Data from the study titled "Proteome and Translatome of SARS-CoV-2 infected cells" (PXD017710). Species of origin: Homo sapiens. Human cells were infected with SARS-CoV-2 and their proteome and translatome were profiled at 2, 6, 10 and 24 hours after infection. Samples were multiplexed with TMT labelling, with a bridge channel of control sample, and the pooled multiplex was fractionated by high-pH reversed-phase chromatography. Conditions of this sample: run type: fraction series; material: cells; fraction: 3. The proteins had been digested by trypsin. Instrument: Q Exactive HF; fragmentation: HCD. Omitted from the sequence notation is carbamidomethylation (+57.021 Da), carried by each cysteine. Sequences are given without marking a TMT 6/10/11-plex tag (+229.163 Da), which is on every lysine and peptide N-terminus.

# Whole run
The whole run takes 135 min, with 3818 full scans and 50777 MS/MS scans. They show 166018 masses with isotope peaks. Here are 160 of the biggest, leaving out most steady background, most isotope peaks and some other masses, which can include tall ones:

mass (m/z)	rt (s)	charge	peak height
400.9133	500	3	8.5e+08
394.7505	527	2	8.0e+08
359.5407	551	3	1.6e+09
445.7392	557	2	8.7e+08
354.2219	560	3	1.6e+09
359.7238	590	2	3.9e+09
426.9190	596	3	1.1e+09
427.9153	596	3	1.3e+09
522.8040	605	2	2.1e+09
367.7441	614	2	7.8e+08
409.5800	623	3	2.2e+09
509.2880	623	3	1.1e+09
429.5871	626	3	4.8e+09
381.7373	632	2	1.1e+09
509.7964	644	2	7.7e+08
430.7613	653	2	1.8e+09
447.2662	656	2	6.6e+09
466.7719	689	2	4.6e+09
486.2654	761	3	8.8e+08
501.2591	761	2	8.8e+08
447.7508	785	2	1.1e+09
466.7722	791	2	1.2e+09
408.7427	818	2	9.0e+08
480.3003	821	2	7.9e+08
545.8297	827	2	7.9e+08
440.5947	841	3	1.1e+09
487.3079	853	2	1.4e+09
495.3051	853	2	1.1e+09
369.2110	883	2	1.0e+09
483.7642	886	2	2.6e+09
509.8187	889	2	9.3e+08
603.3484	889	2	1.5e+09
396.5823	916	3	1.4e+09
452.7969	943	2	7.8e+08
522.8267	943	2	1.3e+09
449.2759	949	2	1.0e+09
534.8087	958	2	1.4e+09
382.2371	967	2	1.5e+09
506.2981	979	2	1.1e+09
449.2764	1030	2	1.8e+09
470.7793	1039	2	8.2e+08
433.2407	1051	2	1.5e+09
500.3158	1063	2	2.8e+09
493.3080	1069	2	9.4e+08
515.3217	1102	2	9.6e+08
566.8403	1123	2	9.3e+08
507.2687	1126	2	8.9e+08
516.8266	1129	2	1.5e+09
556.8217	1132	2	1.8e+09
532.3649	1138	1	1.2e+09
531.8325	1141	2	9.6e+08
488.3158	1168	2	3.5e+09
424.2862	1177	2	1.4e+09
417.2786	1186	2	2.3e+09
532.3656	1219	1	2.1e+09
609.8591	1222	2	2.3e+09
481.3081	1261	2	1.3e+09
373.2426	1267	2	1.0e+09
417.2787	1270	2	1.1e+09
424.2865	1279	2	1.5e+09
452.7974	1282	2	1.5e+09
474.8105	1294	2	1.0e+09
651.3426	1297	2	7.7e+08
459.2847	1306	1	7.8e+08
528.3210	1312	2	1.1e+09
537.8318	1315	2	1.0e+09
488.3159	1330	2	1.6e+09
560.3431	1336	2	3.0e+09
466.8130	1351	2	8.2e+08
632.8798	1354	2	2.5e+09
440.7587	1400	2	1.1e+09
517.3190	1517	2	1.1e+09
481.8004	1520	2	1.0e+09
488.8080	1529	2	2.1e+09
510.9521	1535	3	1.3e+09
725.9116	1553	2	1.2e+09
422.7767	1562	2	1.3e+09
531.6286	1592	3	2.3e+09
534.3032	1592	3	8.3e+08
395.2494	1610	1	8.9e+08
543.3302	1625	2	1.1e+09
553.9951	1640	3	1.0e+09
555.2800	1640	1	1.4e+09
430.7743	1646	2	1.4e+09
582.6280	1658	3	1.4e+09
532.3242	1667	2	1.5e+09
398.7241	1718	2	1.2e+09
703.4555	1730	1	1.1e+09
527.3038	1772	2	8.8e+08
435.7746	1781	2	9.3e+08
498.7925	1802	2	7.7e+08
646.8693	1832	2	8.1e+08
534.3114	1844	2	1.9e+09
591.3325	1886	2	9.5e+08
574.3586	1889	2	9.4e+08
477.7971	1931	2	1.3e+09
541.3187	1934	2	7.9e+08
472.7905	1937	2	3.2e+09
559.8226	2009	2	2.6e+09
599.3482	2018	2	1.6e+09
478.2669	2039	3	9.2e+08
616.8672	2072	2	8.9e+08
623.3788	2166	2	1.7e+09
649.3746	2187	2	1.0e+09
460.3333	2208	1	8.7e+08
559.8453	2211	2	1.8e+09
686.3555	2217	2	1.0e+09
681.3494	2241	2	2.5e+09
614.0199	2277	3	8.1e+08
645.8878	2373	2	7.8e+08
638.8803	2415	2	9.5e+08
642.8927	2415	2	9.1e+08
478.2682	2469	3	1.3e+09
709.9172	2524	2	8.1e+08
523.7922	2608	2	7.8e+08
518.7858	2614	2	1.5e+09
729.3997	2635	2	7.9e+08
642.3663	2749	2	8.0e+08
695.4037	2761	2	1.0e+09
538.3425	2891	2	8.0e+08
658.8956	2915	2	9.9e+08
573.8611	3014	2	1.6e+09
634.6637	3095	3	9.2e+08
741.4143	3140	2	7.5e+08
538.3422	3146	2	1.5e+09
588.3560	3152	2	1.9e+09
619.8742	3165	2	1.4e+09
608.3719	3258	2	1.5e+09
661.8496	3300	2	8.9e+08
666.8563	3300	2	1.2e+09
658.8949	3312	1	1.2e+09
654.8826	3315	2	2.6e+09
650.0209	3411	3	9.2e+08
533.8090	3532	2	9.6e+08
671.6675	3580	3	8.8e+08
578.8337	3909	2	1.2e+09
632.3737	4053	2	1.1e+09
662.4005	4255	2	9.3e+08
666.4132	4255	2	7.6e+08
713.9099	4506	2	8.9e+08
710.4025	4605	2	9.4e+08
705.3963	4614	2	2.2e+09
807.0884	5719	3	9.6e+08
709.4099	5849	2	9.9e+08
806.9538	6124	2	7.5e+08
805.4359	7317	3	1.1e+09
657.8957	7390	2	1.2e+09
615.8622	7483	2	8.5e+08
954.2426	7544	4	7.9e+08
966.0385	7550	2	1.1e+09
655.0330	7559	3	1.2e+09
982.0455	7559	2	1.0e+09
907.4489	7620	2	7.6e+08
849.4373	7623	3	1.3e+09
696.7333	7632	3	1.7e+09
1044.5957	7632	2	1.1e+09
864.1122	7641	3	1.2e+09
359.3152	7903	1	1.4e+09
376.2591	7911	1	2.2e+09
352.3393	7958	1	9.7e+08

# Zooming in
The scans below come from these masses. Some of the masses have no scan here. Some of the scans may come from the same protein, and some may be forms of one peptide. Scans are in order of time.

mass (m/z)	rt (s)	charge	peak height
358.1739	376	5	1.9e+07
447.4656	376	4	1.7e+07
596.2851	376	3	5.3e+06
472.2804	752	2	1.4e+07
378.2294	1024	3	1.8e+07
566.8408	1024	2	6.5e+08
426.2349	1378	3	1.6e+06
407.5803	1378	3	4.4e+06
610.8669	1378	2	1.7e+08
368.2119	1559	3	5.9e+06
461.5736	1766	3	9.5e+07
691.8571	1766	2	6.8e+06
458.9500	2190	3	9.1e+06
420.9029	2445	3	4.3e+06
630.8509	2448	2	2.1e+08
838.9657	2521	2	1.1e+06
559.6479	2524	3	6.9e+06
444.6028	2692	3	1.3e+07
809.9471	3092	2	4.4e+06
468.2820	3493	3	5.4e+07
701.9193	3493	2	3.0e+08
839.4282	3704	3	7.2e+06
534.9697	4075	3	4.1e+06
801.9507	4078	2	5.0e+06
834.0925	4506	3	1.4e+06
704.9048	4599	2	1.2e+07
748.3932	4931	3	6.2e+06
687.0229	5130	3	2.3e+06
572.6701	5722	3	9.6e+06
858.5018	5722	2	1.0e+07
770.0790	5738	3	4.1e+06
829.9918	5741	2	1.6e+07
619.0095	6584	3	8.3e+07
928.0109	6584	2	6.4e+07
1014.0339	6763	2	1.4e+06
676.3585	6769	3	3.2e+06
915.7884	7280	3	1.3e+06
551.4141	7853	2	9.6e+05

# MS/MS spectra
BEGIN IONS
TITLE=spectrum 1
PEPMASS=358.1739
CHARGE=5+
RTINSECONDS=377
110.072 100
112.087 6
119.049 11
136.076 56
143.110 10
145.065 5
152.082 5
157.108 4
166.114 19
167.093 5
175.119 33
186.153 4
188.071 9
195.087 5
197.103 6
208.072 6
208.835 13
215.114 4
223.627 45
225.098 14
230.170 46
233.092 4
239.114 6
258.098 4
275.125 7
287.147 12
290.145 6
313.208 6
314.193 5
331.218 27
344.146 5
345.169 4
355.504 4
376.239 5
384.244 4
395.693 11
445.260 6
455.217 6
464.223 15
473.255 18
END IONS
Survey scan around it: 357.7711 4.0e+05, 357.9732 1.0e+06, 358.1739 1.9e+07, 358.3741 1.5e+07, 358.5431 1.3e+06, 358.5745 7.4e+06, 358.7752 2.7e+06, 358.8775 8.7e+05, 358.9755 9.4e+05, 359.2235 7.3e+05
Assignments:
y1 +R	175.119
y2 +R	331.218
y2^2	166.114
y3^2 +D	223.627
y5^2 +QD	345.169
y6^2 +T	395.693
y7^2 +H	464.223
y8^3 +H	355.504
b2 +EN	473.255
y1-H2O	157.108
y2-H2O	313.208
y2-NH3	314.193
y3-NH3^2	215.114
y7-H2O^2	455.217
a2	445.260
internal SH-CO	197.103
internal SH	225.098
internal HT	239.114
internal HH	275.125
imm. H	110.072
imm. R-NH3	112.087
imm. Y	136.076
cleaved tag	230.170
Leading candidate: ENYSHHTQDDRR
How sure: 99%
Other contenders: nothing close

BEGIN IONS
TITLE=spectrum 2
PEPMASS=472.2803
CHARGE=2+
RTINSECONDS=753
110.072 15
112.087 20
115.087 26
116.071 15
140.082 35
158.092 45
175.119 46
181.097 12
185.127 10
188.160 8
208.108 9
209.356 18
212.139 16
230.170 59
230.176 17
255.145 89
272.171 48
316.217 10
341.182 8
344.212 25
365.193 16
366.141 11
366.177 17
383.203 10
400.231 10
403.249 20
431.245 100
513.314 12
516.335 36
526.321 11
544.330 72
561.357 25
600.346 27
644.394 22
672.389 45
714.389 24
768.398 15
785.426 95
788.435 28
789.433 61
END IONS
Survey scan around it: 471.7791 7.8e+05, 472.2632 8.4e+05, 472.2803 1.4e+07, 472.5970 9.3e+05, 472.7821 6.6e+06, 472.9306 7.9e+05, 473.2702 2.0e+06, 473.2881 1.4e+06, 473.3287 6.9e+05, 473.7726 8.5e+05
Assignments:
y1 +R	175.119
y2 +P	272.171
y4 +AG	400.231
y5 +L	513.314
y6 +S	600.346
b1 +N	344.212
b2 +S	431.245
b3 +L	544.330
b5 +AG	672.389
y1-NH3	158.092
y2-NH3	255.145
y4-NH3	383.203
b3-H2O	526.321
a1	316.217
a2	403.249
a3	516.335
a5	644.394
internal LA	185.127
imm. R-NH3	112.087
cleaved tag	230.170
Leading candidate: NSLAGPR
How sure: 65%
Other contenders: NSALGPR [10%]; other [25%]
The peaks leave doubt about the order of one residue pair.

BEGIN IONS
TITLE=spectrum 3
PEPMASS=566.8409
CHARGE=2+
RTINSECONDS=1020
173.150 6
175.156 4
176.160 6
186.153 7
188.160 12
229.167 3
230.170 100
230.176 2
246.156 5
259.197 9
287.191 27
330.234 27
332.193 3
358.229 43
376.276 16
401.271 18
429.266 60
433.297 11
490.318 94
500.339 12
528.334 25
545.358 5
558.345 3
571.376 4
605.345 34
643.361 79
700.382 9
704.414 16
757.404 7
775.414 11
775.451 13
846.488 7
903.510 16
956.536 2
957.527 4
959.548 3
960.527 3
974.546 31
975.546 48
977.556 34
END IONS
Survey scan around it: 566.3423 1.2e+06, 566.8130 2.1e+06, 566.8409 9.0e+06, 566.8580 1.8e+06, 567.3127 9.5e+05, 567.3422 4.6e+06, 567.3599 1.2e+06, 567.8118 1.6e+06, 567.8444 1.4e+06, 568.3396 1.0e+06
Assignments:
y1 +K	376.276
y2 +G	433.297
y3 +G	490.318
y4 +D	605.345
y5 +V	704.414
y6 +A	775.451
y7 +A	846.488
b1 +G	287.191
b2 +A	358.229
b3 +A	429.266
b4 +V	528.334
b5 +D	643.361
b6 +G	700.382
b7 +G	757.404
a1	259.197
a2	330.234
a3	401.271
a4	500.339
cleaved tag	230.170
Leading candidate: GAAVDGGK
How sure: 99%
Other contenders: nothing close

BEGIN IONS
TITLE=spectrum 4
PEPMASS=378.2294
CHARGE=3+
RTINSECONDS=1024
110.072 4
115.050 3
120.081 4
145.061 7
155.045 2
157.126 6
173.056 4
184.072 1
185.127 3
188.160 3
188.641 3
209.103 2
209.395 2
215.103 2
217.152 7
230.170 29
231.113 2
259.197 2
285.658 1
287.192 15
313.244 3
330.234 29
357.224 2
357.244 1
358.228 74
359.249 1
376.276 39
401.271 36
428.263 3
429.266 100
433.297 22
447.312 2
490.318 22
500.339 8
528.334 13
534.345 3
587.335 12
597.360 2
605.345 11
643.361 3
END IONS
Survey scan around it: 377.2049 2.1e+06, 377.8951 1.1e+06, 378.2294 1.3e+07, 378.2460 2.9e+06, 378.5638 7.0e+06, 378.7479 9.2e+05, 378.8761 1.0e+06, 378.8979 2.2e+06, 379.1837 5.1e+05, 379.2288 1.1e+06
Same neutral mass as scan 3, in a different charge state and at about the same time. Recurring here: that scan's b2, b3, b4, b5, y1, y2, y3 and y4.
Assignments:
y1 +K	376.276
y1^2	188.641
y2 +G	433.297
y2^2	217.152
y3 +G	490.318
y4 +D	605.345
b1 +G	287.192
b2 +A	358.228
b3 +A	429.266
b4 +V	528.334
b5 +D	643.361
y1-NH3	359.249
y4-H2O	587.335
a1	259.197
a2	330.234
a3	401.271
a4	500.339
internal GG	115.050
internal DG-CO	145.061
internal DG	173.056
internal VD	215.103
cleaved tag	230.170
Leading candidate: GAAVDGGK
How sure: 99%
Other contenders: nothing close

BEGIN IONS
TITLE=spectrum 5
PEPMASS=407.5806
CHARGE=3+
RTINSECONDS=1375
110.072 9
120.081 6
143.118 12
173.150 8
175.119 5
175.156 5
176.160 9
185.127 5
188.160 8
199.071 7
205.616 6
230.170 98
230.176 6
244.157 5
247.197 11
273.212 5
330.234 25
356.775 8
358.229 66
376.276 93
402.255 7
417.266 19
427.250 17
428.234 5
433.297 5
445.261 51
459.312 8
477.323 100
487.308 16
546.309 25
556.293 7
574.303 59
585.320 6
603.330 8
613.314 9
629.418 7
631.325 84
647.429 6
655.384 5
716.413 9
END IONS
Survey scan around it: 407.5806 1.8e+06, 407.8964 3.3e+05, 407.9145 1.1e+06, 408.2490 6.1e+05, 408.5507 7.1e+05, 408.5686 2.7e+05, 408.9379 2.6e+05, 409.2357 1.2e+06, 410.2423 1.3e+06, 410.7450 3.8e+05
Assignments:
y1 +K	376.276
y2 +T	477.323
y4 +GL	647.429
b1 +Q	358.229
b2 +S	445.261
b3 +E	574.303
b4 +G	631.325
y2-H2O	459.312
y4-H2O	629.418
b2-H2O	427.250
b2-NH3	428.234
b3-H2O	556.293
b4-H2O	613.314
a1	330.234
a2	417.266
a3	546.309
a4	603.330
cleaved tag	230.170
Leading candidate: QSEGLTK
How sure: 99%
Other contenders: nothing close

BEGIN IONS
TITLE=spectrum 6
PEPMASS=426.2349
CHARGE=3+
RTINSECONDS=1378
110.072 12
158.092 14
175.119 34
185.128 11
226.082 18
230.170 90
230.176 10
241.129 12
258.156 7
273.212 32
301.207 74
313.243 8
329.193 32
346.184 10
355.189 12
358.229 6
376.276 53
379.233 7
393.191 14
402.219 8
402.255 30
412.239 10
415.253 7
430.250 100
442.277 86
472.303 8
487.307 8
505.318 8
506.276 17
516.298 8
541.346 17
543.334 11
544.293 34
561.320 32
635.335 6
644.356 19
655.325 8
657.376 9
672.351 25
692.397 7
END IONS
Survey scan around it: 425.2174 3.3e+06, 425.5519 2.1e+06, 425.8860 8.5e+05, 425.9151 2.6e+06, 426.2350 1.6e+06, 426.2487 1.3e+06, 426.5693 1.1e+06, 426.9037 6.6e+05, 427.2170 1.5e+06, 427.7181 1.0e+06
Assignments:
y1 +R	175.119
y3 +AM(+15.99)	393.191
y4 +L	506.276
b1 +A	301.207
b2 +E	430.250
b3 +N	544.293
b4 +Q	672.351
y1-NH3	158.092
y2-CH4SO	258.156
y3-CH4SO	329.193
y4-CH4SO	442.277
y5-CH4SO	541.346
b2-H2O	412.239
b4-NH3	655.325
a1	273.212
a2	402.255
a3	516.298
a4	644.356
internal LA	185.128
cleaved tag	230.170
Leading candidate: AENQVLAM(+15.99)R
How sure: 99%
Other contenders: nothing close

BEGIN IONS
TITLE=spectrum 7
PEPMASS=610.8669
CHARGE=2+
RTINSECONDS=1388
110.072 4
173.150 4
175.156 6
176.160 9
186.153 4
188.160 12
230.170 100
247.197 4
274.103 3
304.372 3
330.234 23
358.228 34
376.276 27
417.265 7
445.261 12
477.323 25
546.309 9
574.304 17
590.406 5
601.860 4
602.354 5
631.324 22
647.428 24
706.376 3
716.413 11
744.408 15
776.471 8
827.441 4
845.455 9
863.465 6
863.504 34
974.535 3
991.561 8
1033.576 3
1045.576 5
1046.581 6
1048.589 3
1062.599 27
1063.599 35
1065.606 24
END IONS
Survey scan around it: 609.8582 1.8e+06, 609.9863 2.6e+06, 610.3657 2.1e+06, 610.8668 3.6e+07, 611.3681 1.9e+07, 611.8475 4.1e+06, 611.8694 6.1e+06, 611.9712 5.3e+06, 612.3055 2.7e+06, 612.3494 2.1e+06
The same neutral mass as scan 5, at another charge and at about the same time. Recurring here: that scan's b1, b2, b3, b4, y1, y2 and y4.
Assignments:
y1 +K	376.276
y2 +T	477.323
y3 +L	590.406
y4 +G	647.428
y5 +E	776.471
y6 +S	863.504
b1 +Q	358.228
b2 +S	445.261
b3 +E	574.304
b4 +G	631.324
b5 +L	744.408
b6 +T	845.455
b6-H2O	827.441
a1	330.234
a2	417.265
a3	546.309
a5	716.413
precursor-H2O^2	601.860
precursor-NH3^2	602.354
internal SEG	274.103
cleaved tag	230.170
Leading candidate: QSEGLTK
How sure: 99%
Other contenders: nothing close

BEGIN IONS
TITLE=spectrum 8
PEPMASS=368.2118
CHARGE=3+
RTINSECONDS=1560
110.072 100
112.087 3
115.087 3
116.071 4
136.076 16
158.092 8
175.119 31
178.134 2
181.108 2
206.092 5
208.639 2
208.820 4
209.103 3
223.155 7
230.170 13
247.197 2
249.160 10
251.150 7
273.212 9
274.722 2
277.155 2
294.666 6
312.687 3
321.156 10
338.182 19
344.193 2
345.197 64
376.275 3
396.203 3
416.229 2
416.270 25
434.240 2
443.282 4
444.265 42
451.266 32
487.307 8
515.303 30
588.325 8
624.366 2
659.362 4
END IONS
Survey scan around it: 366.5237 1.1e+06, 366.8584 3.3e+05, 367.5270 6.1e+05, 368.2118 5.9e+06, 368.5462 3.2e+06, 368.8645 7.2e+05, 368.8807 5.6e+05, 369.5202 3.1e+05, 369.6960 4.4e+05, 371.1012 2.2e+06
Assignments:
y1 +R	175.119
y2 +Y	338.182
y3 +L	451.266
y4 +H	588.325
y4^2	294.666
y5 +A	659.362
b1 +D	345.197
b2 +V	444.265
b3 +A	515.303
y1-NH3	158.092
y2-NH3	321.156
y3-NH3	434.240
a2	416.270
a3	487.307
internal AH-CO	181.108
internal AH	209.103
internal HL-CO	223.155
internal LY-CO	249.160
internal HL	251.150
internal LY	277.155
imm. H	110.072
imm. R-NH3	112.087
imm. Y	136.076
cleaved tag	230.170
Leading candidate: DVAHLYR
How sure: 99%
Other contenders: nothing close

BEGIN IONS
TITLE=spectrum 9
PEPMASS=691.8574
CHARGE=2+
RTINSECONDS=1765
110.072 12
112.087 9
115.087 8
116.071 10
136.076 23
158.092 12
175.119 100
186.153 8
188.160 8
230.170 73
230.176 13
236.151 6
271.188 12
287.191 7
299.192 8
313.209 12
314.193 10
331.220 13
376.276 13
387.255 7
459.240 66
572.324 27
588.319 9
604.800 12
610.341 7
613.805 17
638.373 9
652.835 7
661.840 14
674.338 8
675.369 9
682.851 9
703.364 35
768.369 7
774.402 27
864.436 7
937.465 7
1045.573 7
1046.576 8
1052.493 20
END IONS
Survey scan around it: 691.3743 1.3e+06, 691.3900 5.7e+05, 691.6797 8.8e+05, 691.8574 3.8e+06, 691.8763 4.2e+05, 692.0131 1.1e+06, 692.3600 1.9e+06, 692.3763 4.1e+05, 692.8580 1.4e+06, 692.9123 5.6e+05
Assignments:
y1 +R	175.119
y2 +R	331.220
b1 +G	287.191
b3 +GD	459.240
b4 +L	572.324
b5 +M	703.364
b6 +A	774.402
b7 +Y	937.465
b8 +D	1052.493
b9^2 +R	604.800
y1-NH3	158.092
y2-H2O	313.209
y2-NH3	314.193
a5	675.369
precursor-H2O^2	682.851
imm. R-NH3	112.087
imm. Y	136.076
cleaved tag	230.170
Leading candidate: GGDLMAYDRR
How sure: 99%
Other contenders: nothing close

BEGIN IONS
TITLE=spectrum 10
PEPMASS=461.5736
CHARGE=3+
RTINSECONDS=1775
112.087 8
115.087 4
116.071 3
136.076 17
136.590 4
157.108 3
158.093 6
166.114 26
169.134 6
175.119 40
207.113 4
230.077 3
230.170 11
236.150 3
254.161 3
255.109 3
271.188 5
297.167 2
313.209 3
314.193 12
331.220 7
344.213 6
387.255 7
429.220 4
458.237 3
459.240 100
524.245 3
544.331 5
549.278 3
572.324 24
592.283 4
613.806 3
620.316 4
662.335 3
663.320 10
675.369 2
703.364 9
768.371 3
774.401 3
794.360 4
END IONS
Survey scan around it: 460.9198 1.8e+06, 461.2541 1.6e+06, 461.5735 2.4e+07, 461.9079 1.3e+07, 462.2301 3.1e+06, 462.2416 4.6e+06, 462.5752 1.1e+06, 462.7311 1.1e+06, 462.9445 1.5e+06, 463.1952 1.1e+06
The same neutral mass as scan 9, at another charge and at about the same time. Shared peaks include scan 9's b3, b4, b5, b6, y1 and y2.
Assignments:
y1 +R	175.119
y2 +R	331.220
y2^2	166.114
b2 +GG	344.213
b3 +D	459.240
b4 +L	572.324
b5 +M	703.364
b6 +A	774.401
y1-H2O	157.108
y1-NH3	158.093
y2-H2O	313.209
y2-NH3	314.193
y3-NH3	429.220
y4-NH3	592.283
y5-H2O	662.335
y5-NH3	663.320
y6-NH3	794.360
a4	544.331
a5	675.369
imm. R-NH3	112.087
imm. Y	136.076
cleaved tag	230.170
Leading candidate: GGDLMAYDRR
How sure: 99%
Other contenders: nothing close

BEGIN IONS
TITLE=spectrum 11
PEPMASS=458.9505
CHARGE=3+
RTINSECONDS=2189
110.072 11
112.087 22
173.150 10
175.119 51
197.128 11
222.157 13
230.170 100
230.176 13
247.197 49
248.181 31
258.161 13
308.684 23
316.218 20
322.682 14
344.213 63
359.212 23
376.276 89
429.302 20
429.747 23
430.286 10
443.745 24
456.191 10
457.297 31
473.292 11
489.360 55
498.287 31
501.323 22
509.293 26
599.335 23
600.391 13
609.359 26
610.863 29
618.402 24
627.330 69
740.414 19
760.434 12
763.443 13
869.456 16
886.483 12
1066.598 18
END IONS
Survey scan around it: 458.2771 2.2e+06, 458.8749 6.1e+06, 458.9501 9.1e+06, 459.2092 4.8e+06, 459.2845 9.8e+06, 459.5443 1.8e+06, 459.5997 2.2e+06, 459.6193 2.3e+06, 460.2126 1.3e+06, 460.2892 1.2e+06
Assignments:
y1 +K	376.276
y2 +I	489.360
y3 +E	618.402
b1 +E	359.212
b2^2 +R	258.161
b3^2 +E	322.682
b5 +LE	886.483
b5^2	443.745
y3-H2O	600.391
b2-NH3	498.287
b3-NH3	627.330
b4-NH3	740.414
b5-NH3	869.456
imm. R-NH3	112.087
cleaved tag	230.170
Leading candidate: ERELEIK
How sure: 80%
Other contenders: ERELELK [20%]
I/L variants: identical fragment masses.

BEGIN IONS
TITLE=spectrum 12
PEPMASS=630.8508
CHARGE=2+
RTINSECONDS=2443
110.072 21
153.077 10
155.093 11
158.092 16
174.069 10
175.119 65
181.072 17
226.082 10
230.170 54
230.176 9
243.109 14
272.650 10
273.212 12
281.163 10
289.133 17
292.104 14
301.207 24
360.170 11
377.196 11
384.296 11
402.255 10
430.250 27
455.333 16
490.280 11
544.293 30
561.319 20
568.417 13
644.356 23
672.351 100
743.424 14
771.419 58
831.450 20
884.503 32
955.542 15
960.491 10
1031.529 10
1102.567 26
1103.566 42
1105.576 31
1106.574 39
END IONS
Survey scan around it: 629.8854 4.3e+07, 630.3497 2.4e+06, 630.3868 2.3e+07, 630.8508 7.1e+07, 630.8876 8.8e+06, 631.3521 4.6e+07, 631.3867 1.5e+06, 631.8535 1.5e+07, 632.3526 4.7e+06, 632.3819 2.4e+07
Against scan 6, this peptide measures about 16.00 Da lighter. Recurring here: scan 6's b1, b2, b3, b4 and y1. Shifted by that mass: scan 6's y3 to 377.196, y4 to 490.280.
Assignments:
y1 +R	175.119
y3 +AM	377.196
y4 +L	490.280
y7 +NQV	831.450
y8 +E	960.491
b1 +A	301.207
b2 +E	430.250
b3 +N	544.293
b4 +Q	672.351
b5 +V	771.419
b6 +L	884.503
b7 +A	955.542
y1-NH3	158.092
y2-NH3	289.133
y3-NH3	360.170
a1	273.212
a2	402.255
a4	644.356
a5	743.424
internal NQ	243.109
cleaved tag	230.170
Leading candidate: AENQVLAMR
How sure: 99%
Other contenders: nothing close

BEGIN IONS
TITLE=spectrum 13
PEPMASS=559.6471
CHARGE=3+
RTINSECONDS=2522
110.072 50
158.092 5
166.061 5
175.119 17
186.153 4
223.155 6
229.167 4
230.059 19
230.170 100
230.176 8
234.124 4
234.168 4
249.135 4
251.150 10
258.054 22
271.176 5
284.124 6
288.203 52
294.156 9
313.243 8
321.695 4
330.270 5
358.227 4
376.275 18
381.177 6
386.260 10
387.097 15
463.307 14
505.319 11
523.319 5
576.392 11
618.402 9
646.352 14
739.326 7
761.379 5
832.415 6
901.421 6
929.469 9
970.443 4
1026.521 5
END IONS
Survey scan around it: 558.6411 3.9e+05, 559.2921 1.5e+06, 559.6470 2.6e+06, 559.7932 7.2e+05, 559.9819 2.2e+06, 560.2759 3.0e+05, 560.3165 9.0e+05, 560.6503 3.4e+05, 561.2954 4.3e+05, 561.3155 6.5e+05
Assignments:
y1 +K	376.275
y2 +S	463.307
y3 +I	576.392
b1 +Q	358.227
b6	901.421
y2-H2O^2	223.155
b7-H2O	970.443
cleaved tag	230.170
Leading candidate: QQNEGDSIISK
How sure: 90%
Other contenders: nothing close

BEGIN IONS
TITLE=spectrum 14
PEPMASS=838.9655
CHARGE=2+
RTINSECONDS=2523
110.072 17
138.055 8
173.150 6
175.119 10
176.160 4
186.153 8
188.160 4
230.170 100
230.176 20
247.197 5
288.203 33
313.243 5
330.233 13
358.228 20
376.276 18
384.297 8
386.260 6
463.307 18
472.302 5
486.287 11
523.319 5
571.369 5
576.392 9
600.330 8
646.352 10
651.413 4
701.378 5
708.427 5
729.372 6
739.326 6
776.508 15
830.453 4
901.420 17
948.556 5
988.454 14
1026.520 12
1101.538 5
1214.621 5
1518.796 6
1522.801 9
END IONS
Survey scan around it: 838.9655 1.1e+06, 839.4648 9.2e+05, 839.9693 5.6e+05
The same neutral mass as scan 13, in a different charge state and at about the same time. The peaks in common include scan 13's b1, b6, y1, y2 and y3.
Assignments:
y1 +K	376.276
y2 +S	463.307
y3 +I	576.392
y5 +SI	776.508
y7 +GD	948.556
b1 +Q	358.228
b2 +Q	486.287
b3 +N	600.330
b4 +E	729.372
b6 +GD	901.420
b7 +S	988.454
b8 +I	1101.538
b9 +I	1214.621
a1	330.233
a4	701.378
precursor-NH3^2	830.453
cleaved tag	230.170
Leading candidate: QQNEGDSIISK
How sure: 99%
Other contenders: nothing close

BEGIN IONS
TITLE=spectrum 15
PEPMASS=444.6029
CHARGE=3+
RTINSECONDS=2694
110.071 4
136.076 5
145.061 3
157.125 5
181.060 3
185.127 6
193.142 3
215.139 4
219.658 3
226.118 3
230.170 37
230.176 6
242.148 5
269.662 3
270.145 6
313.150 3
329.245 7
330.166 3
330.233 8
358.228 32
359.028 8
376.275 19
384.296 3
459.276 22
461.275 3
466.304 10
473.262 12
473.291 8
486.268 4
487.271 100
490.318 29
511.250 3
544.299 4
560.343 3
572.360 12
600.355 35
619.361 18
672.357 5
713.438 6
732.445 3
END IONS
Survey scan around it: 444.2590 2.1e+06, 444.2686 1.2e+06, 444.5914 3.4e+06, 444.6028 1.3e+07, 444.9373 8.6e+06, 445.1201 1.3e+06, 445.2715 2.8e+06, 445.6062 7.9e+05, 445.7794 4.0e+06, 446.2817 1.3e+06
Assignments:
y1 +K	376.275
y2 +N	490.318
y3 +E	619.361
y4 +L	732.445
b1 +Q	358.228
b2 +E	487.271
b3 +I	600.355
b4 +L	713.438
y2-NH3	473.291
a1	330.233
a2	459.276
a3	572.360
cleaved tag	230.170
Leading candidate: QEILENK
How sure: 99%
Other contenders: nothing close

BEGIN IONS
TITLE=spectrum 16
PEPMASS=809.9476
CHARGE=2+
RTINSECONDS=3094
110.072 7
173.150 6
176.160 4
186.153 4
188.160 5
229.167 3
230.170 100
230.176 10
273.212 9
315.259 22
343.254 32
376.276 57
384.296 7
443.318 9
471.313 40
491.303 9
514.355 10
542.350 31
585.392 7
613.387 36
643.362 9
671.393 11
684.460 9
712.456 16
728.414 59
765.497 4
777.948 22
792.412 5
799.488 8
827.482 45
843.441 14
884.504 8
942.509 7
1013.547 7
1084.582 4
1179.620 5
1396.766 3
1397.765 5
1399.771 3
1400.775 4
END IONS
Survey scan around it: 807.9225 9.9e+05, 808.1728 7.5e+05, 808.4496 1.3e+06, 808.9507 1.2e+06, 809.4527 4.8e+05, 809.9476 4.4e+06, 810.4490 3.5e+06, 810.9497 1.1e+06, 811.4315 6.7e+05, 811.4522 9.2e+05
Assignments:
y1 +K	376.276
y2 +D	491.303
y5 +GPM(+15.99)	792.412
b1 +L	343.254
b2 +Q	471.313
b3 +A	542.350
b4 +A	613.387
b5 +V	712.456
b6 +D	827.482
b7 +G	884.504
y4-CH4SO	671.393
y5-CH4SO	728.414
y6-CH4SO	843.441
y7-CH4SO	942.509
y8-CH4SO	1013.547
y9-CH4SO	1084.582
b10-CH4SO	1179.620
a1	315.259
a2	443.318
a3	514.355
a4	585.392
a5	684.460
a6	799.488
precursor-CH4SO^2	777.948
cleaved tag	230.170
Leading candidate: LQAAVDGPM(+15.99)DK
How sure: 99%
Other contenders: nothing close

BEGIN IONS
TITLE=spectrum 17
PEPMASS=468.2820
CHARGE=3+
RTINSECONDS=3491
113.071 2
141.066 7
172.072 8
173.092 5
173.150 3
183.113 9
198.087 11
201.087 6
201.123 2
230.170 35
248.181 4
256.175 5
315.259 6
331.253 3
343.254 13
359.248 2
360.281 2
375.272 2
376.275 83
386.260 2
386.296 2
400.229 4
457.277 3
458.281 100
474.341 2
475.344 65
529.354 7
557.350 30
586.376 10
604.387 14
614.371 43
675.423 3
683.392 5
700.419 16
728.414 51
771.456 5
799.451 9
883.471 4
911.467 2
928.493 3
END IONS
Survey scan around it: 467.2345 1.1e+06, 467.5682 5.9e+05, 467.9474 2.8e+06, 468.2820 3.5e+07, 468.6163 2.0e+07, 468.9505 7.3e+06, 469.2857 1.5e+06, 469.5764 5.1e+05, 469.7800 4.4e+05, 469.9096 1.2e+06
Assignments:
y1 +K	376.275
y2 +V	475.344
y3 +E	604.387
y4 +A	675.423
b1 +L	343.254
b2 +D	458.281
b3 +V	557.350
b4 +G	614.371
b5 +N	728.414
b6 +A	799.451
b7 +E	928.493
y1-NH3	359.248
y3-H2O	586.376
y5-H2O	771.456
b7-NH3	911.467
a1	315.259
a3	529.354
a5	700.419
internal GN	172.072
internal AE-CO	173.092
internal AE	201.087
cleaved tag	230.170
Leading candidate: LDVGNAEVK
How sure: 99%
Other contenders: nothing close

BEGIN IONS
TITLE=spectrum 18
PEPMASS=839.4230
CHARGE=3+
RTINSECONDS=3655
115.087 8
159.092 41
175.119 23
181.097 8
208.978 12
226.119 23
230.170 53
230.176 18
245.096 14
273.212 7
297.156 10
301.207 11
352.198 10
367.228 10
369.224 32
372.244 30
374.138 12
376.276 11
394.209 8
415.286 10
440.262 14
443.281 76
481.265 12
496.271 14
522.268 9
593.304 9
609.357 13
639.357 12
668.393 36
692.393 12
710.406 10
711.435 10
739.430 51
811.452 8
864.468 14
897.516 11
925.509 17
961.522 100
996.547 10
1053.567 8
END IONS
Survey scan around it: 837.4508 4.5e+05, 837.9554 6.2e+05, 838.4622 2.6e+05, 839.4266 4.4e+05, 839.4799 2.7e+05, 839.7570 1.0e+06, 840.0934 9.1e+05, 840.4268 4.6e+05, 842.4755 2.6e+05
Assignments:
y1 +R	175.119
y3 +PP	369.224
y4 +A	440.262
y6 +AQ	639.357
y8 +PQ	864.468
y9 +P	961.522
y9^2	481.265
b1 +A	301.207
b2 +A	372.244
b3 +A	443.281
b5 +PQ	668.393
b6 +A	739.430
b7 +W	925.509
b8 +A	996.547
b9 +G	1053.567
y3-NH3	352.198
a1	273.212
a3	415.286
a6	711.435
a7	897.516
internal PQ	226.119
internal PM(+15.99)	245.096
internal APQ	297.156
internal PM(+15.99)E	374.138
internal PPQA	394.209
internal PPQAQ	522.268
internal PPQAQA	593.304
imm. W	159.092
cleaved tag	230.170
Leading candidate: AAAPQAWAGPM(+15.99)EEPPQAQAPPR
How sure: 99%
Other contenders: nothing close

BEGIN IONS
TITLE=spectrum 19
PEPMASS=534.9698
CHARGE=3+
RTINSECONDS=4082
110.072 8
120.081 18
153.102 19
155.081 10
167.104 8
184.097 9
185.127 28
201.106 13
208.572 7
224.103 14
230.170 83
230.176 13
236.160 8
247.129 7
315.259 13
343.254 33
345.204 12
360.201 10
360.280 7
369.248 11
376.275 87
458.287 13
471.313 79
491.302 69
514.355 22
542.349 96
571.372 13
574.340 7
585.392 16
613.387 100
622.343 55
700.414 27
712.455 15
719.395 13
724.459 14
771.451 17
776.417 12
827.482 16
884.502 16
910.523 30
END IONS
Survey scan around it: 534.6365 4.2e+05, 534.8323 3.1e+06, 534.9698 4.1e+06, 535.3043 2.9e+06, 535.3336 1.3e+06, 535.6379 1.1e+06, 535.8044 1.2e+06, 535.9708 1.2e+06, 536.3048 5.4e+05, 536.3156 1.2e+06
Against scan 16, this peptide measures about 15.99 Da lighter. Shared peaks include scan 16's b2, b3, b4, b5, b6, b7, y1 and y2. Shifted by that mass: that scan's y5 to 776.417.
Assignments:
y1 +K	376.275
y2 +D	491.302
y3 +M	622.343
y4 +P	719.395
y4^2	360.201
y5 +G	776.417
b1 +L	343.254
b2 +Q	471.313
b3 +A	542.349
b4 +A	613.387
b5 +V	712.455
b6 +D	827.482
b7 +G	884.502
a1	315.259
a3	514.355
a4	585.392
internal GP	155.081
cleaved tag	230.170
Leading candidate: LQAAVDGPMDK
How sure: 99%
Other contenders: nothing close

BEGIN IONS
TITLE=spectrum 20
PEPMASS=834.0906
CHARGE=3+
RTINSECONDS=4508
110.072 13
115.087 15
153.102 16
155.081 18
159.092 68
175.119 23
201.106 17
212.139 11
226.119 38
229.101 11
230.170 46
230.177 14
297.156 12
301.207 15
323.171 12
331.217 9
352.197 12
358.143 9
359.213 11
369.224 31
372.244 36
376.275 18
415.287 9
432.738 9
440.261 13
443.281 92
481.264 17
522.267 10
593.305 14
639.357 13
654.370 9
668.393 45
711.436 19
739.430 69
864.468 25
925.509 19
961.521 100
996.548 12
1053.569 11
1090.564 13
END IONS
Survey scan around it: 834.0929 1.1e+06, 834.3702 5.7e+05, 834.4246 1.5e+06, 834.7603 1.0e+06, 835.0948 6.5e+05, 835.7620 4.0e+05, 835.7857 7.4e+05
Against scan 18, this peptide measures about 16.00 Da lighter. Shared peaks include that scan's b9, y1, y3, y4, y6, y8, y9 and y9^2.
Assignments:
y1 +R	175.119
y3 +PP	369.224
y4 +A	440.261
y6 +AQ	639.357
y8 +PQ	864.468
y8^2	432.738
y9 +P	961.521
y9^2	481.264
y10 +E	1090.564
b1 +A	301.207
b2 +A	372.244
b3 +A	443.281
b5 +PQ	668.393
b6 +A	739.430
b7 +W	925.509
b8 +A	996.548
b9 +G	1053.569
y3-NH3	352.197
a3	415.287
a6	711.436
internal GP	155.081
internal PM-CO	201.106
internal PQ	226.119
internal PM	229.101
internal APQ	297.156
internal PPQ	323.171
internal PME	358.143
internal PPQAQ	522.267
internal PPQAQA	593.305
imm. W	159.092
cleaved tag	230.170
Leading candidate: AAAPQAWAGPMEEPPQAQAPPR
How sure: 99%
Other contenders: nothing close

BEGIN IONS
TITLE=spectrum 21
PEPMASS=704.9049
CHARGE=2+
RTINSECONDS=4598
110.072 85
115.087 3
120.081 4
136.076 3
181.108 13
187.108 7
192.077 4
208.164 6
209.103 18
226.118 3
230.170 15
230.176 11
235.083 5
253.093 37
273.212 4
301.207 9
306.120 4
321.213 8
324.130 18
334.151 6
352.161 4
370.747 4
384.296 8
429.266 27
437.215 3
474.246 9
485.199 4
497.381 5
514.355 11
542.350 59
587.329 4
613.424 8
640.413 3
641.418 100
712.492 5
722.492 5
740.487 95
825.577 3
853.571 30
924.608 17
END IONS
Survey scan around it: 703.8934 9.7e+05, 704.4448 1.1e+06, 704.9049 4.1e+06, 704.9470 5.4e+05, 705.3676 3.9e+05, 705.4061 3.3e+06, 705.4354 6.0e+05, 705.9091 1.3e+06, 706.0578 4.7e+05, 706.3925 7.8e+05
Assignments:
y4	485.199
b1 +A	301.207
b2 +Q	429.266
b3 +L	542.350
b4 +V	641.418
b5 +V	740.487
b6 +I	853.571
b7 +A	924.608
a1	273.212
a3	514.355
a4	613.424
a5	712.492
a6	825.577
internal AH-CO	181.108
internal AH	209.103
internal HD	253.093
internal AHD	324.130
internal HDV	352.161
internal IAHD	437.215
imm. H	110.072
cleaved tag	230.170
Leading candidate: AQLVVIAHDVD
How sure: 99%
Other contenders: nothing close

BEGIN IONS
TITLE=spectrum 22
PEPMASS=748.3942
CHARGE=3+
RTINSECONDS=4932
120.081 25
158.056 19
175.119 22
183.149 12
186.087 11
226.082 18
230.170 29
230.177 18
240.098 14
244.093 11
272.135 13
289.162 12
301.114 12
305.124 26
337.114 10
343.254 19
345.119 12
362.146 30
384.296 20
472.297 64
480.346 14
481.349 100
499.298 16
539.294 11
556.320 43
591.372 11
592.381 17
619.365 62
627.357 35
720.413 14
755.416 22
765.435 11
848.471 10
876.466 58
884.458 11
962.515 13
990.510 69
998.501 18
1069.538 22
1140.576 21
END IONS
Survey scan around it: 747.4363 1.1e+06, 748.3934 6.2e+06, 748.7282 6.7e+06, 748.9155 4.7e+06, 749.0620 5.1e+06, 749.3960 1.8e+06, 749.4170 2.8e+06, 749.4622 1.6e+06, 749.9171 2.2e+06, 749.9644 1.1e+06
Assignments:
y1 +R	175.119
y2 +N	289.162
y4 +PI	499.298
y5 +G	556.320
y6 +A	627.357
y7 +Q	755.416
y8 +E	884.458
y9 +N	998.501
y10 +A	1069.538
y11 +A	1140.576
b1 +I	343.254
b2 +E	472.297
b3 +F	619.365
b5 +EQ	876.466
b6 +N	990.510
y2-NH3	272.135
y5-NH3	539.294
a3	591.372
a5	848.471
a6	962.515
internal AN	186.087
internal NE-H2O	226.082
internal NE	244.093
imm. F	120.081
cleaved tag	230.170
Leading candidate: IEFEQNLAANEQAGPINR
How sure: 99%
Other contenders: nothing close

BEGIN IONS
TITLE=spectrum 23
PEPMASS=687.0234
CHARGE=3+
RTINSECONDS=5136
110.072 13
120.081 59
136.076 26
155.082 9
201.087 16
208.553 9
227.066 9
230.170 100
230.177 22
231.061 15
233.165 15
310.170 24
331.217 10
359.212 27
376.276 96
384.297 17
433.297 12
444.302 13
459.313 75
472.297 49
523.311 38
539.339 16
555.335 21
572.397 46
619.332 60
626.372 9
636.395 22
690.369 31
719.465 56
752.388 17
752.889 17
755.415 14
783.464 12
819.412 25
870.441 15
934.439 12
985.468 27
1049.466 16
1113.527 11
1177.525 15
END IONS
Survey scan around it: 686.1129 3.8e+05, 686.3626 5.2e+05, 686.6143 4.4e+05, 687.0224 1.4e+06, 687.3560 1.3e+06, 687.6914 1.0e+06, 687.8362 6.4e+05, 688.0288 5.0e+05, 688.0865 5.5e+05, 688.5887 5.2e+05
Assignments:
y1 +K	376.276
y2 +M(+15.99)	523.311
y3 +L	636.395
y4 +F	783.464
b1 +E	359.212
b2 +I	472.297
b3 +M(+15.99)	619.332
b4 +A	690.369
b5 +E	819.412
b6 +D	934.439
b7 +D	1049.466
b8 +Q	1177.525
y2-CH4SO	459.313
y3-CH4SO	572.397
y4-CH4SO	719.465
b3-CH4SO	555.335
b4-CH4SO	626.372
b5-CH4SO	755.415
b6-CH4SO	870.441
b7-CH4SO	985.468
b8-CH4SO	1113.527
a1	331.217
a2	444.302
internal AE	201.087
internal DD	231.061
imm. F	120.081
cleaved tag	230.170
Leading candidate: EIM(+15.99)AEDDQVFLM(+15.99)K
How sure: 99%
Other contenders: nothing close

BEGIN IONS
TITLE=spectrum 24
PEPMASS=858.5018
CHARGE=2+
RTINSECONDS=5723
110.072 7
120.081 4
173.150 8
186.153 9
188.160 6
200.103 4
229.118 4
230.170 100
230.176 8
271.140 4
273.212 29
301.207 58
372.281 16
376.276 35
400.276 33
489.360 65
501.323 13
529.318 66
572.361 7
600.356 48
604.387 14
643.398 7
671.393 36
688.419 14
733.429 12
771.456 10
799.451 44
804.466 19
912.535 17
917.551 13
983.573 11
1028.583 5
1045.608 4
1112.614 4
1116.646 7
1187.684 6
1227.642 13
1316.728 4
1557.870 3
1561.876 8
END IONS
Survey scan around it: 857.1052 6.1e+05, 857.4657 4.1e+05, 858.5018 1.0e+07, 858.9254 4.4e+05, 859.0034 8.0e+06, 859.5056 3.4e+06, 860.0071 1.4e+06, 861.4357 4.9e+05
Assignments:
y1 +K	376.276
y2 +L	489.360
y3 +D	604.387
y4 +E	733.429
y5 +A	804.466
y6 +L	917.551
y7 +Q	1045.608
y8 +A	1116.646
y9 +A	1187.684
y10 +E	1316.728
b1 +A	301.207
b2 +V	400.276
b3 +E	529.318
b4 +A	600.356
b5 +A	671.393
b6 +Q	799.451
b7 +L	912.535
b8 +A	983.573
b9 +E	1112.614
b10 +D	1227.642
y7-NH3	1028.583
a1	273.212
a2	372.281
a3	501.323
a4	572.361
a5	643.398
a6	771.456
internal AQ	200.103
internal VE	229.118
internal AAQ	271.140
cleaved tag	230.170
Leading candidate: AVEAAQLAEDLK
How sure: 99%
Other contenders: nothing close

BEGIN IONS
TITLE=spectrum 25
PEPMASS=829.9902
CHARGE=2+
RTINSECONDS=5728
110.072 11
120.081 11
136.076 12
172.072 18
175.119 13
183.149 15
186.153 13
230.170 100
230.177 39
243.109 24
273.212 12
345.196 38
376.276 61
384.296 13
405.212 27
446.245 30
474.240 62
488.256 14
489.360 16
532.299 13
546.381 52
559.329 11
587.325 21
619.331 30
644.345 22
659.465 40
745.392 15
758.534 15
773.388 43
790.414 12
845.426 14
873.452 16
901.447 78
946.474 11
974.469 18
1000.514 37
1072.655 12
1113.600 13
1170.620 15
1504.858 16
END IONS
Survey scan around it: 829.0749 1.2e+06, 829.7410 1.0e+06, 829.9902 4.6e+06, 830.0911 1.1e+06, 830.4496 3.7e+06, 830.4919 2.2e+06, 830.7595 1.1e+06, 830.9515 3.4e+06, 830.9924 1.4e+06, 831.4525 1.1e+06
Assignments:
y1 +K	376.276
y2 +L	489.360
y3 +G	546.381
y4 +L	659.465
y5 +V	758.534
y8 +GEQ	1072.655
b1 +D	345.196
b2 +E	474.240
b3 +L	587.325
b4 +G	644.345
b5 +E	773.388
b6 +Q	901.447
b7 +V	1000.514
b8 +L	1113.600
b9 +G	1170.620
a2	446.245
a3	559.329
a5	745.392
a6	873.452
cleaved tag	230.170
Leading candidate: DELGEQVLGLK
How sure: 99%
Other contenders: nothing close

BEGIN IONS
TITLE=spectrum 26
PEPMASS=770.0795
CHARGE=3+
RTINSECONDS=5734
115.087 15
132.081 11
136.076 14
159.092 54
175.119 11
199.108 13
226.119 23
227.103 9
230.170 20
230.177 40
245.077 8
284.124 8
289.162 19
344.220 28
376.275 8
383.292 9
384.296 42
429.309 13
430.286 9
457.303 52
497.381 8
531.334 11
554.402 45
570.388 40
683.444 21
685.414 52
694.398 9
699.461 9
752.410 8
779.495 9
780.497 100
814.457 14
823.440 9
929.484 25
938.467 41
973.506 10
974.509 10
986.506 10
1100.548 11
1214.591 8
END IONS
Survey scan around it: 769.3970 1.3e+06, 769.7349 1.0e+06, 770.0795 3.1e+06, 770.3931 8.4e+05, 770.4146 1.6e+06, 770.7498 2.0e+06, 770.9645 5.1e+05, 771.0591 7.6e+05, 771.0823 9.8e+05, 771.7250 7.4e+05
Assignments: no assignments
Leading candidate: no peptide assigned

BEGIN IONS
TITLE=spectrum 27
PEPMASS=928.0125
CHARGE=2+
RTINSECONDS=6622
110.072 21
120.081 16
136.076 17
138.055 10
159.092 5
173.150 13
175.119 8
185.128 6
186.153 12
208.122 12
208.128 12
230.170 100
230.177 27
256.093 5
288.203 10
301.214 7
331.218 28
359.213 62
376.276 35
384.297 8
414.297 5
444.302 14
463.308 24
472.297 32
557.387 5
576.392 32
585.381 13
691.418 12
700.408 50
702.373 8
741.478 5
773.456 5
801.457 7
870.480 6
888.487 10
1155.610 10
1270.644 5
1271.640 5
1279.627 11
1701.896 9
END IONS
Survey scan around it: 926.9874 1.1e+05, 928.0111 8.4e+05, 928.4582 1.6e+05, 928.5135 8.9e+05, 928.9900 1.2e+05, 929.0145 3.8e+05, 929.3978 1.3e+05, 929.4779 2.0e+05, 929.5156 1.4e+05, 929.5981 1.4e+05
Assignments:
y1 +K	376.276
y2 +S	463.308
y3 +L	576.392
y4 +D	691.418
y8	1155.610
y9 +D	1270.644
b1 +E	359.213
b2 +L	472.297
b3 +L	585.381
b4 +D	700.408
b5 +T	801.457
b6 +S	888.487
b9 +FED	1279.627
b6-H2O	870.480
a1	331.218
a2	444.302
a3	557.387
a5	773.456
imm. F	120.081
cleaved tag	230.170
y9 13C	1271.640
Leading candidate: ELLDTSFEDLSK
How sure: 99%
Other contenders: nothing close

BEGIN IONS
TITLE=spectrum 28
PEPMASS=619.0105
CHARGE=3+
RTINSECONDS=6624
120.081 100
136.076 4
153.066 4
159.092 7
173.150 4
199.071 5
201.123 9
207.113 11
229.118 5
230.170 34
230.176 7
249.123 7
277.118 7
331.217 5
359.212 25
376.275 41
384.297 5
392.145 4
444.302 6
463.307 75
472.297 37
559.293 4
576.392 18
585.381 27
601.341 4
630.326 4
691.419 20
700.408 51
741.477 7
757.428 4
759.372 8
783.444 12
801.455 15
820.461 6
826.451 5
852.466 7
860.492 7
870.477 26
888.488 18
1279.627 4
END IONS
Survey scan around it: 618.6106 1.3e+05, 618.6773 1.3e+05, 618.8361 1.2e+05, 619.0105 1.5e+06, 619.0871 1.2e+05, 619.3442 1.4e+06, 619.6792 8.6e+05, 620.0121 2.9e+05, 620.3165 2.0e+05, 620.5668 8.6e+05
The same neutral mass as scan 27, at another charge and at about the same time. Shared peaks include scan 27's b4, b5, b6, b9, y1, y2, y3 and y4.
Assignments:
y1 +K	376.275
y2 +S	463.307
y3 +L	576.392
y4 +D	691.419
y5 +E	820.461
b1 +E	359.212
b2 +L	472.297
b3 +L	585.381
b4 +D	700.408
b5 +T	801.455
b6 +S	888.488
b9 +FED	1279.627
b5-H2O	783.444
b6-H2O	870.477
a1	331.217
a2	444.302
a6	860.492
internal LS	201.123
internal LD	229.118
internal FE-CO	249.123
internal FE	277.118
internal FED	392.145
imm. F	120.081
cleaved tag	230.170
Leading candidate: ELLDTSFEDLSK
How sure: 99%
Other contenders: nothing close

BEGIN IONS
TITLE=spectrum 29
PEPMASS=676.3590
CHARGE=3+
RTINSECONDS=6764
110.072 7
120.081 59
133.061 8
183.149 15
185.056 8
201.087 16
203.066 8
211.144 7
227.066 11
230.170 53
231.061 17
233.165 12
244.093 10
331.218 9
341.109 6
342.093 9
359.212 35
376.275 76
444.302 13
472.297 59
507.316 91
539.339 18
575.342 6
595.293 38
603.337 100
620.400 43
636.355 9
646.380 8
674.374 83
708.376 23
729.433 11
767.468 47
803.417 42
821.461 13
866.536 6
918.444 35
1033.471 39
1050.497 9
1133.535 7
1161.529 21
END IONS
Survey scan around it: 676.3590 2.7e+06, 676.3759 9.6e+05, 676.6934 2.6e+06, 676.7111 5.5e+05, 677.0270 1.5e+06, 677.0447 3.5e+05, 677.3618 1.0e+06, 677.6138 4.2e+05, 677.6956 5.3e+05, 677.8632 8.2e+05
Compared with scan 23, the neutral mass is about 31.99 Da lighter. The peaks in common include scan 23's b1, b2 and y1.
Assignments:
y1 +K	376.275
y2 +M	507.316
y3 +L	620.400
y4 +F	767.468
y5 +V	866.536
b1 +E	359.212
b2 +I	472.297
b3 +M	603.337
b4 +A	674.374
b5 +E	803.417
b6 +D	918.444
b7 +D	1033.471
b8 +Q	1161.529
a1	331.218
a2	444.302
a3	575.342
a4	646.380
a8	1133.535
internal AE	201.087
internal DD-CO	203.066
internal DD	231.061
internal DQ	244.093
imm. F	120.081
cleaved tag	230.170
Leading candidate: EIMAEDDQVFLMK
How sure: 99%
Other contenders: nothing close

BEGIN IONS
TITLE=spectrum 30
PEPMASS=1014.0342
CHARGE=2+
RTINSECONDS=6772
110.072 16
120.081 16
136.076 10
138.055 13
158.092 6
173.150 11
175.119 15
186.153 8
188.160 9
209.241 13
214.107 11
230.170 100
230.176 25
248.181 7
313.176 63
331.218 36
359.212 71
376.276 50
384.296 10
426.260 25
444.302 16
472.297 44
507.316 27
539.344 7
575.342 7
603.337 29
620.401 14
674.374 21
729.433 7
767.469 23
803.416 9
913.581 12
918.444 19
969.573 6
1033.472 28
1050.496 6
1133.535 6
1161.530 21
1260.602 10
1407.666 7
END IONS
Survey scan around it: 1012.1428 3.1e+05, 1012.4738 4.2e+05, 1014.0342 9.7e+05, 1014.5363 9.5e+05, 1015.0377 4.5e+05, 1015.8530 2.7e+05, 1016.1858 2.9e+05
Same neutral mass as scan 29, at another charge and at about the same time. Recurring here: scan 29's b5, b6, b7, b8, y1, y2, y3 and y4.
Assignments:
y1 +K	376.276
y2 +M	507.316
y3 +L	620.401
y4 +F	767.469
b1 +E	359.212
b2 +I	472.297
b3 +M	603.337
b4 +A	674.374
b5 +E	803.416
b6 +D	918.444
b7 +D	1033.472
b8 +Q	1161.530
b9 +V	1260.602
b10 +F	1407.666
a1	331.218
a2	444.302
a3	575.342
a8	1133.535
imm. F	120.081
cleaved tag	230.170
Leading candidate: EIMAEDDQVFLMK
How sure: 99%
Other contenders: nothing close

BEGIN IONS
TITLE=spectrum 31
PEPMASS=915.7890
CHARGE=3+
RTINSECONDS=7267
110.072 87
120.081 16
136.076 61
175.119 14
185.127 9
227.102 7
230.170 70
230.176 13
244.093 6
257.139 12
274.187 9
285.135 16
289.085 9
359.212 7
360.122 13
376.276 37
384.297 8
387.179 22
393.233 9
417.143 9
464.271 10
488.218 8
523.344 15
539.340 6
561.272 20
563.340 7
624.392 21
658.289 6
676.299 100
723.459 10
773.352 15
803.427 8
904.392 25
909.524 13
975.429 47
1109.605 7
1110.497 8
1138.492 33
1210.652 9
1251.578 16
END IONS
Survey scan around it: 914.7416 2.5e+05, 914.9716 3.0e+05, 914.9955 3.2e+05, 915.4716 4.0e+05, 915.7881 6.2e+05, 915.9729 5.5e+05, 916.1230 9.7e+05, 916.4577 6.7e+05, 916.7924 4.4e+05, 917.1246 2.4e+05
Assignments:
y1 +K	376.276
y2 +F	523.344
y3 +T	624.392
y4 +V	723.459
y6 +GE	909.524
y8 +AE	1109.605
y9 +T	1210.652
b1 +E	359.212
b3 +SD	561.272
b4 +D	676.299
b5 +P	773.352
b6 +M	904.392
b7 +A	975.429
b8 +Y	1138.492
b9 +I	1251.578
b4-H2O	658.289
a8	1110.497
internal HF-CO	257.139
internal HF	285.135
imm. H	110.072
imm. F	120.081
imm. Y	136.076
cleaved tag	230.170
Leading candidate: ESDDPMAYIHFTAEGEVTFK
How sure: 99%
Other contenders: nothing close

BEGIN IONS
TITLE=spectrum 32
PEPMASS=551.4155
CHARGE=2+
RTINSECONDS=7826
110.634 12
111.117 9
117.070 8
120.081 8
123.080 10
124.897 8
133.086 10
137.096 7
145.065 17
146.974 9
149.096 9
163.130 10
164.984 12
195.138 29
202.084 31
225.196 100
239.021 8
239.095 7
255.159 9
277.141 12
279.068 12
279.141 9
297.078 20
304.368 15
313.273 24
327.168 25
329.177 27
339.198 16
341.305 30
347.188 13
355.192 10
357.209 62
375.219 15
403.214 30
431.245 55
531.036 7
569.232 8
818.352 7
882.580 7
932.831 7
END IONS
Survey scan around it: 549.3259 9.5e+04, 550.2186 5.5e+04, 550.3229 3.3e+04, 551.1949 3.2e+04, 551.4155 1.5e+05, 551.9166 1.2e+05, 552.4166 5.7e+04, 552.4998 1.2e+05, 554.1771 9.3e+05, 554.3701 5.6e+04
Assignments: no assignments
Leading candidate: unidentified

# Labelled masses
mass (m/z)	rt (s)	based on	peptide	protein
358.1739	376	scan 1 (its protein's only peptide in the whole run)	ENYSHHTQDDRR	TAF15 (rests on one peptide)
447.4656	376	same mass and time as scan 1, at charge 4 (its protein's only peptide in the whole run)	ENYSHHTQDDRR	TAF15 (rests on one peptide)
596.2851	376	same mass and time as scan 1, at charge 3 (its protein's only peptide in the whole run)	ENYSHHTQDDRR	TAF15 (rests on one peptide)
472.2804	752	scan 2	NSLAGPR (uncertain)	-
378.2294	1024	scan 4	GAAVDGGK	BCAP31
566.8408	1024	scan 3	GAAVDGGK	BCAP31
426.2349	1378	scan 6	AENQVLAM(+15.99)R	BCAP31
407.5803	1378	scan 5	QSEGLTK	BCAP31
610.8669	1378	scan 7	QSEGLTK	BCAP31
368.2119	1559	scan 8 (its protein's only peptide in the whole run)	DVAHLYR	GTPBP6 (rests on one peptide)
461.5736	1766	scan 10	GGDLMAYDRR	HNRNPK
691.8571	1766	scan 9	GGDLMAYDRR	HNRNPK
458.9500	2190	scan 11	ERELEIK (I or L uncertain)	TRIP11 (or a close relative)
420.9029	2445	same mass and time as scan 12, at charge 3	AENQVLAMR	BCAP31
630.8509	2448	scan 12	AENQVLAMR	BCAP31
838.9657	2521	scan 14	QQNEGDSIISK	TRIP11
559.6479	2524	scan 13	QQNEGDSIISK	TRIP11
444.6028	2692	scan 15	QEILENK	SAMM50
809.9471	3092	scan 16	LQAAVDGPM(+15.99)DK	BCAP31
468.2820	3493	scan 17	LDVGNAEVK	BCAP31
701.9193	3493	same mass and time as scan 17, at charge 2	LDVGNAEVK	BCAP31
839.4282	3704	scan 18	AAAPQAWAGPM(+15.99)EEPPQAQAPPR	DBN1
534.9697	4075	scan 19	LQAAVDGPMDK	BCAP31
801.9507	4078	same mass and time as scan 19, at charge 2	LQAAVDGPMDK	BCAP31
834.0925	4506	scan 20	AAAPQAWAGPMEEPPQAQAPPR	DBN1
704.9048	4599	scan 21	AQLVVIAHDVD	RPL7A
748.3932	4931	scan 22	IEFEQNLAANEQAGPINR	RNF40
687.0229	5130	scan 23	EIM(+15.99)AEDDQVFLM(+15.99)K	DYNC1LI1
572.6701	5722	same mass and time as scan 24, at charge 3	AVEAAQLAEDLK	RNF40
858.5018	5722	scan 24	AVEAAQLAEDLK	RNF40
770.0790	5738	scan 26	no label	-
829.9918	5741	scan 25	DELGEQVLGLK	RNF40
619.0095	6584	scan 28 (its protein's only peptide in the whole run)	ELLDTSFEDLSK	RPP38 (rests on one peptide)
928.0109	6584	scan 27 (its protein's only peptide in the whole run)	ELLDTSFEDLSK	RPP38 (rests on one peptide)
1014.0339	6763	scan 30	EIMAEDDQVFLMK	DYNC1LI1
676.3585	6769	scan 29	EIMAEDDQVFLMK	DYNC1LI1
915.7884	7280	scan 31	ESDDPMAYIHFTAEGEVTFK	HSP90B1
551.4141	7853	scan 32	no label	-

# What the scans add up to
- Scans 3, 4, 5, 6, 7, 12, 16, 17 and 19: 5 peptides of B-cell receptor-associated protein 31 (BCAP31, P51572). These scans cover residues 160-176, 205-213, 215-221 and 233-243 of its 246 residues.
- Scans 11, 13 and 14: 2 peptides of Thyroid receptor-interacting protein 11 (TRIP11, Q15643). These scans cover residues 521-531 and 1027-1033 of its 1979 residues. 1 of the peptides could also come from a close relative.
- Scans 22, 24 and 25: 3 peptides of E3 ubiquitin-protein ligase BRE1B (RNF40, O75150). These scans cover residues 464-481, 808-818 and 863-874 of its 1001 residues.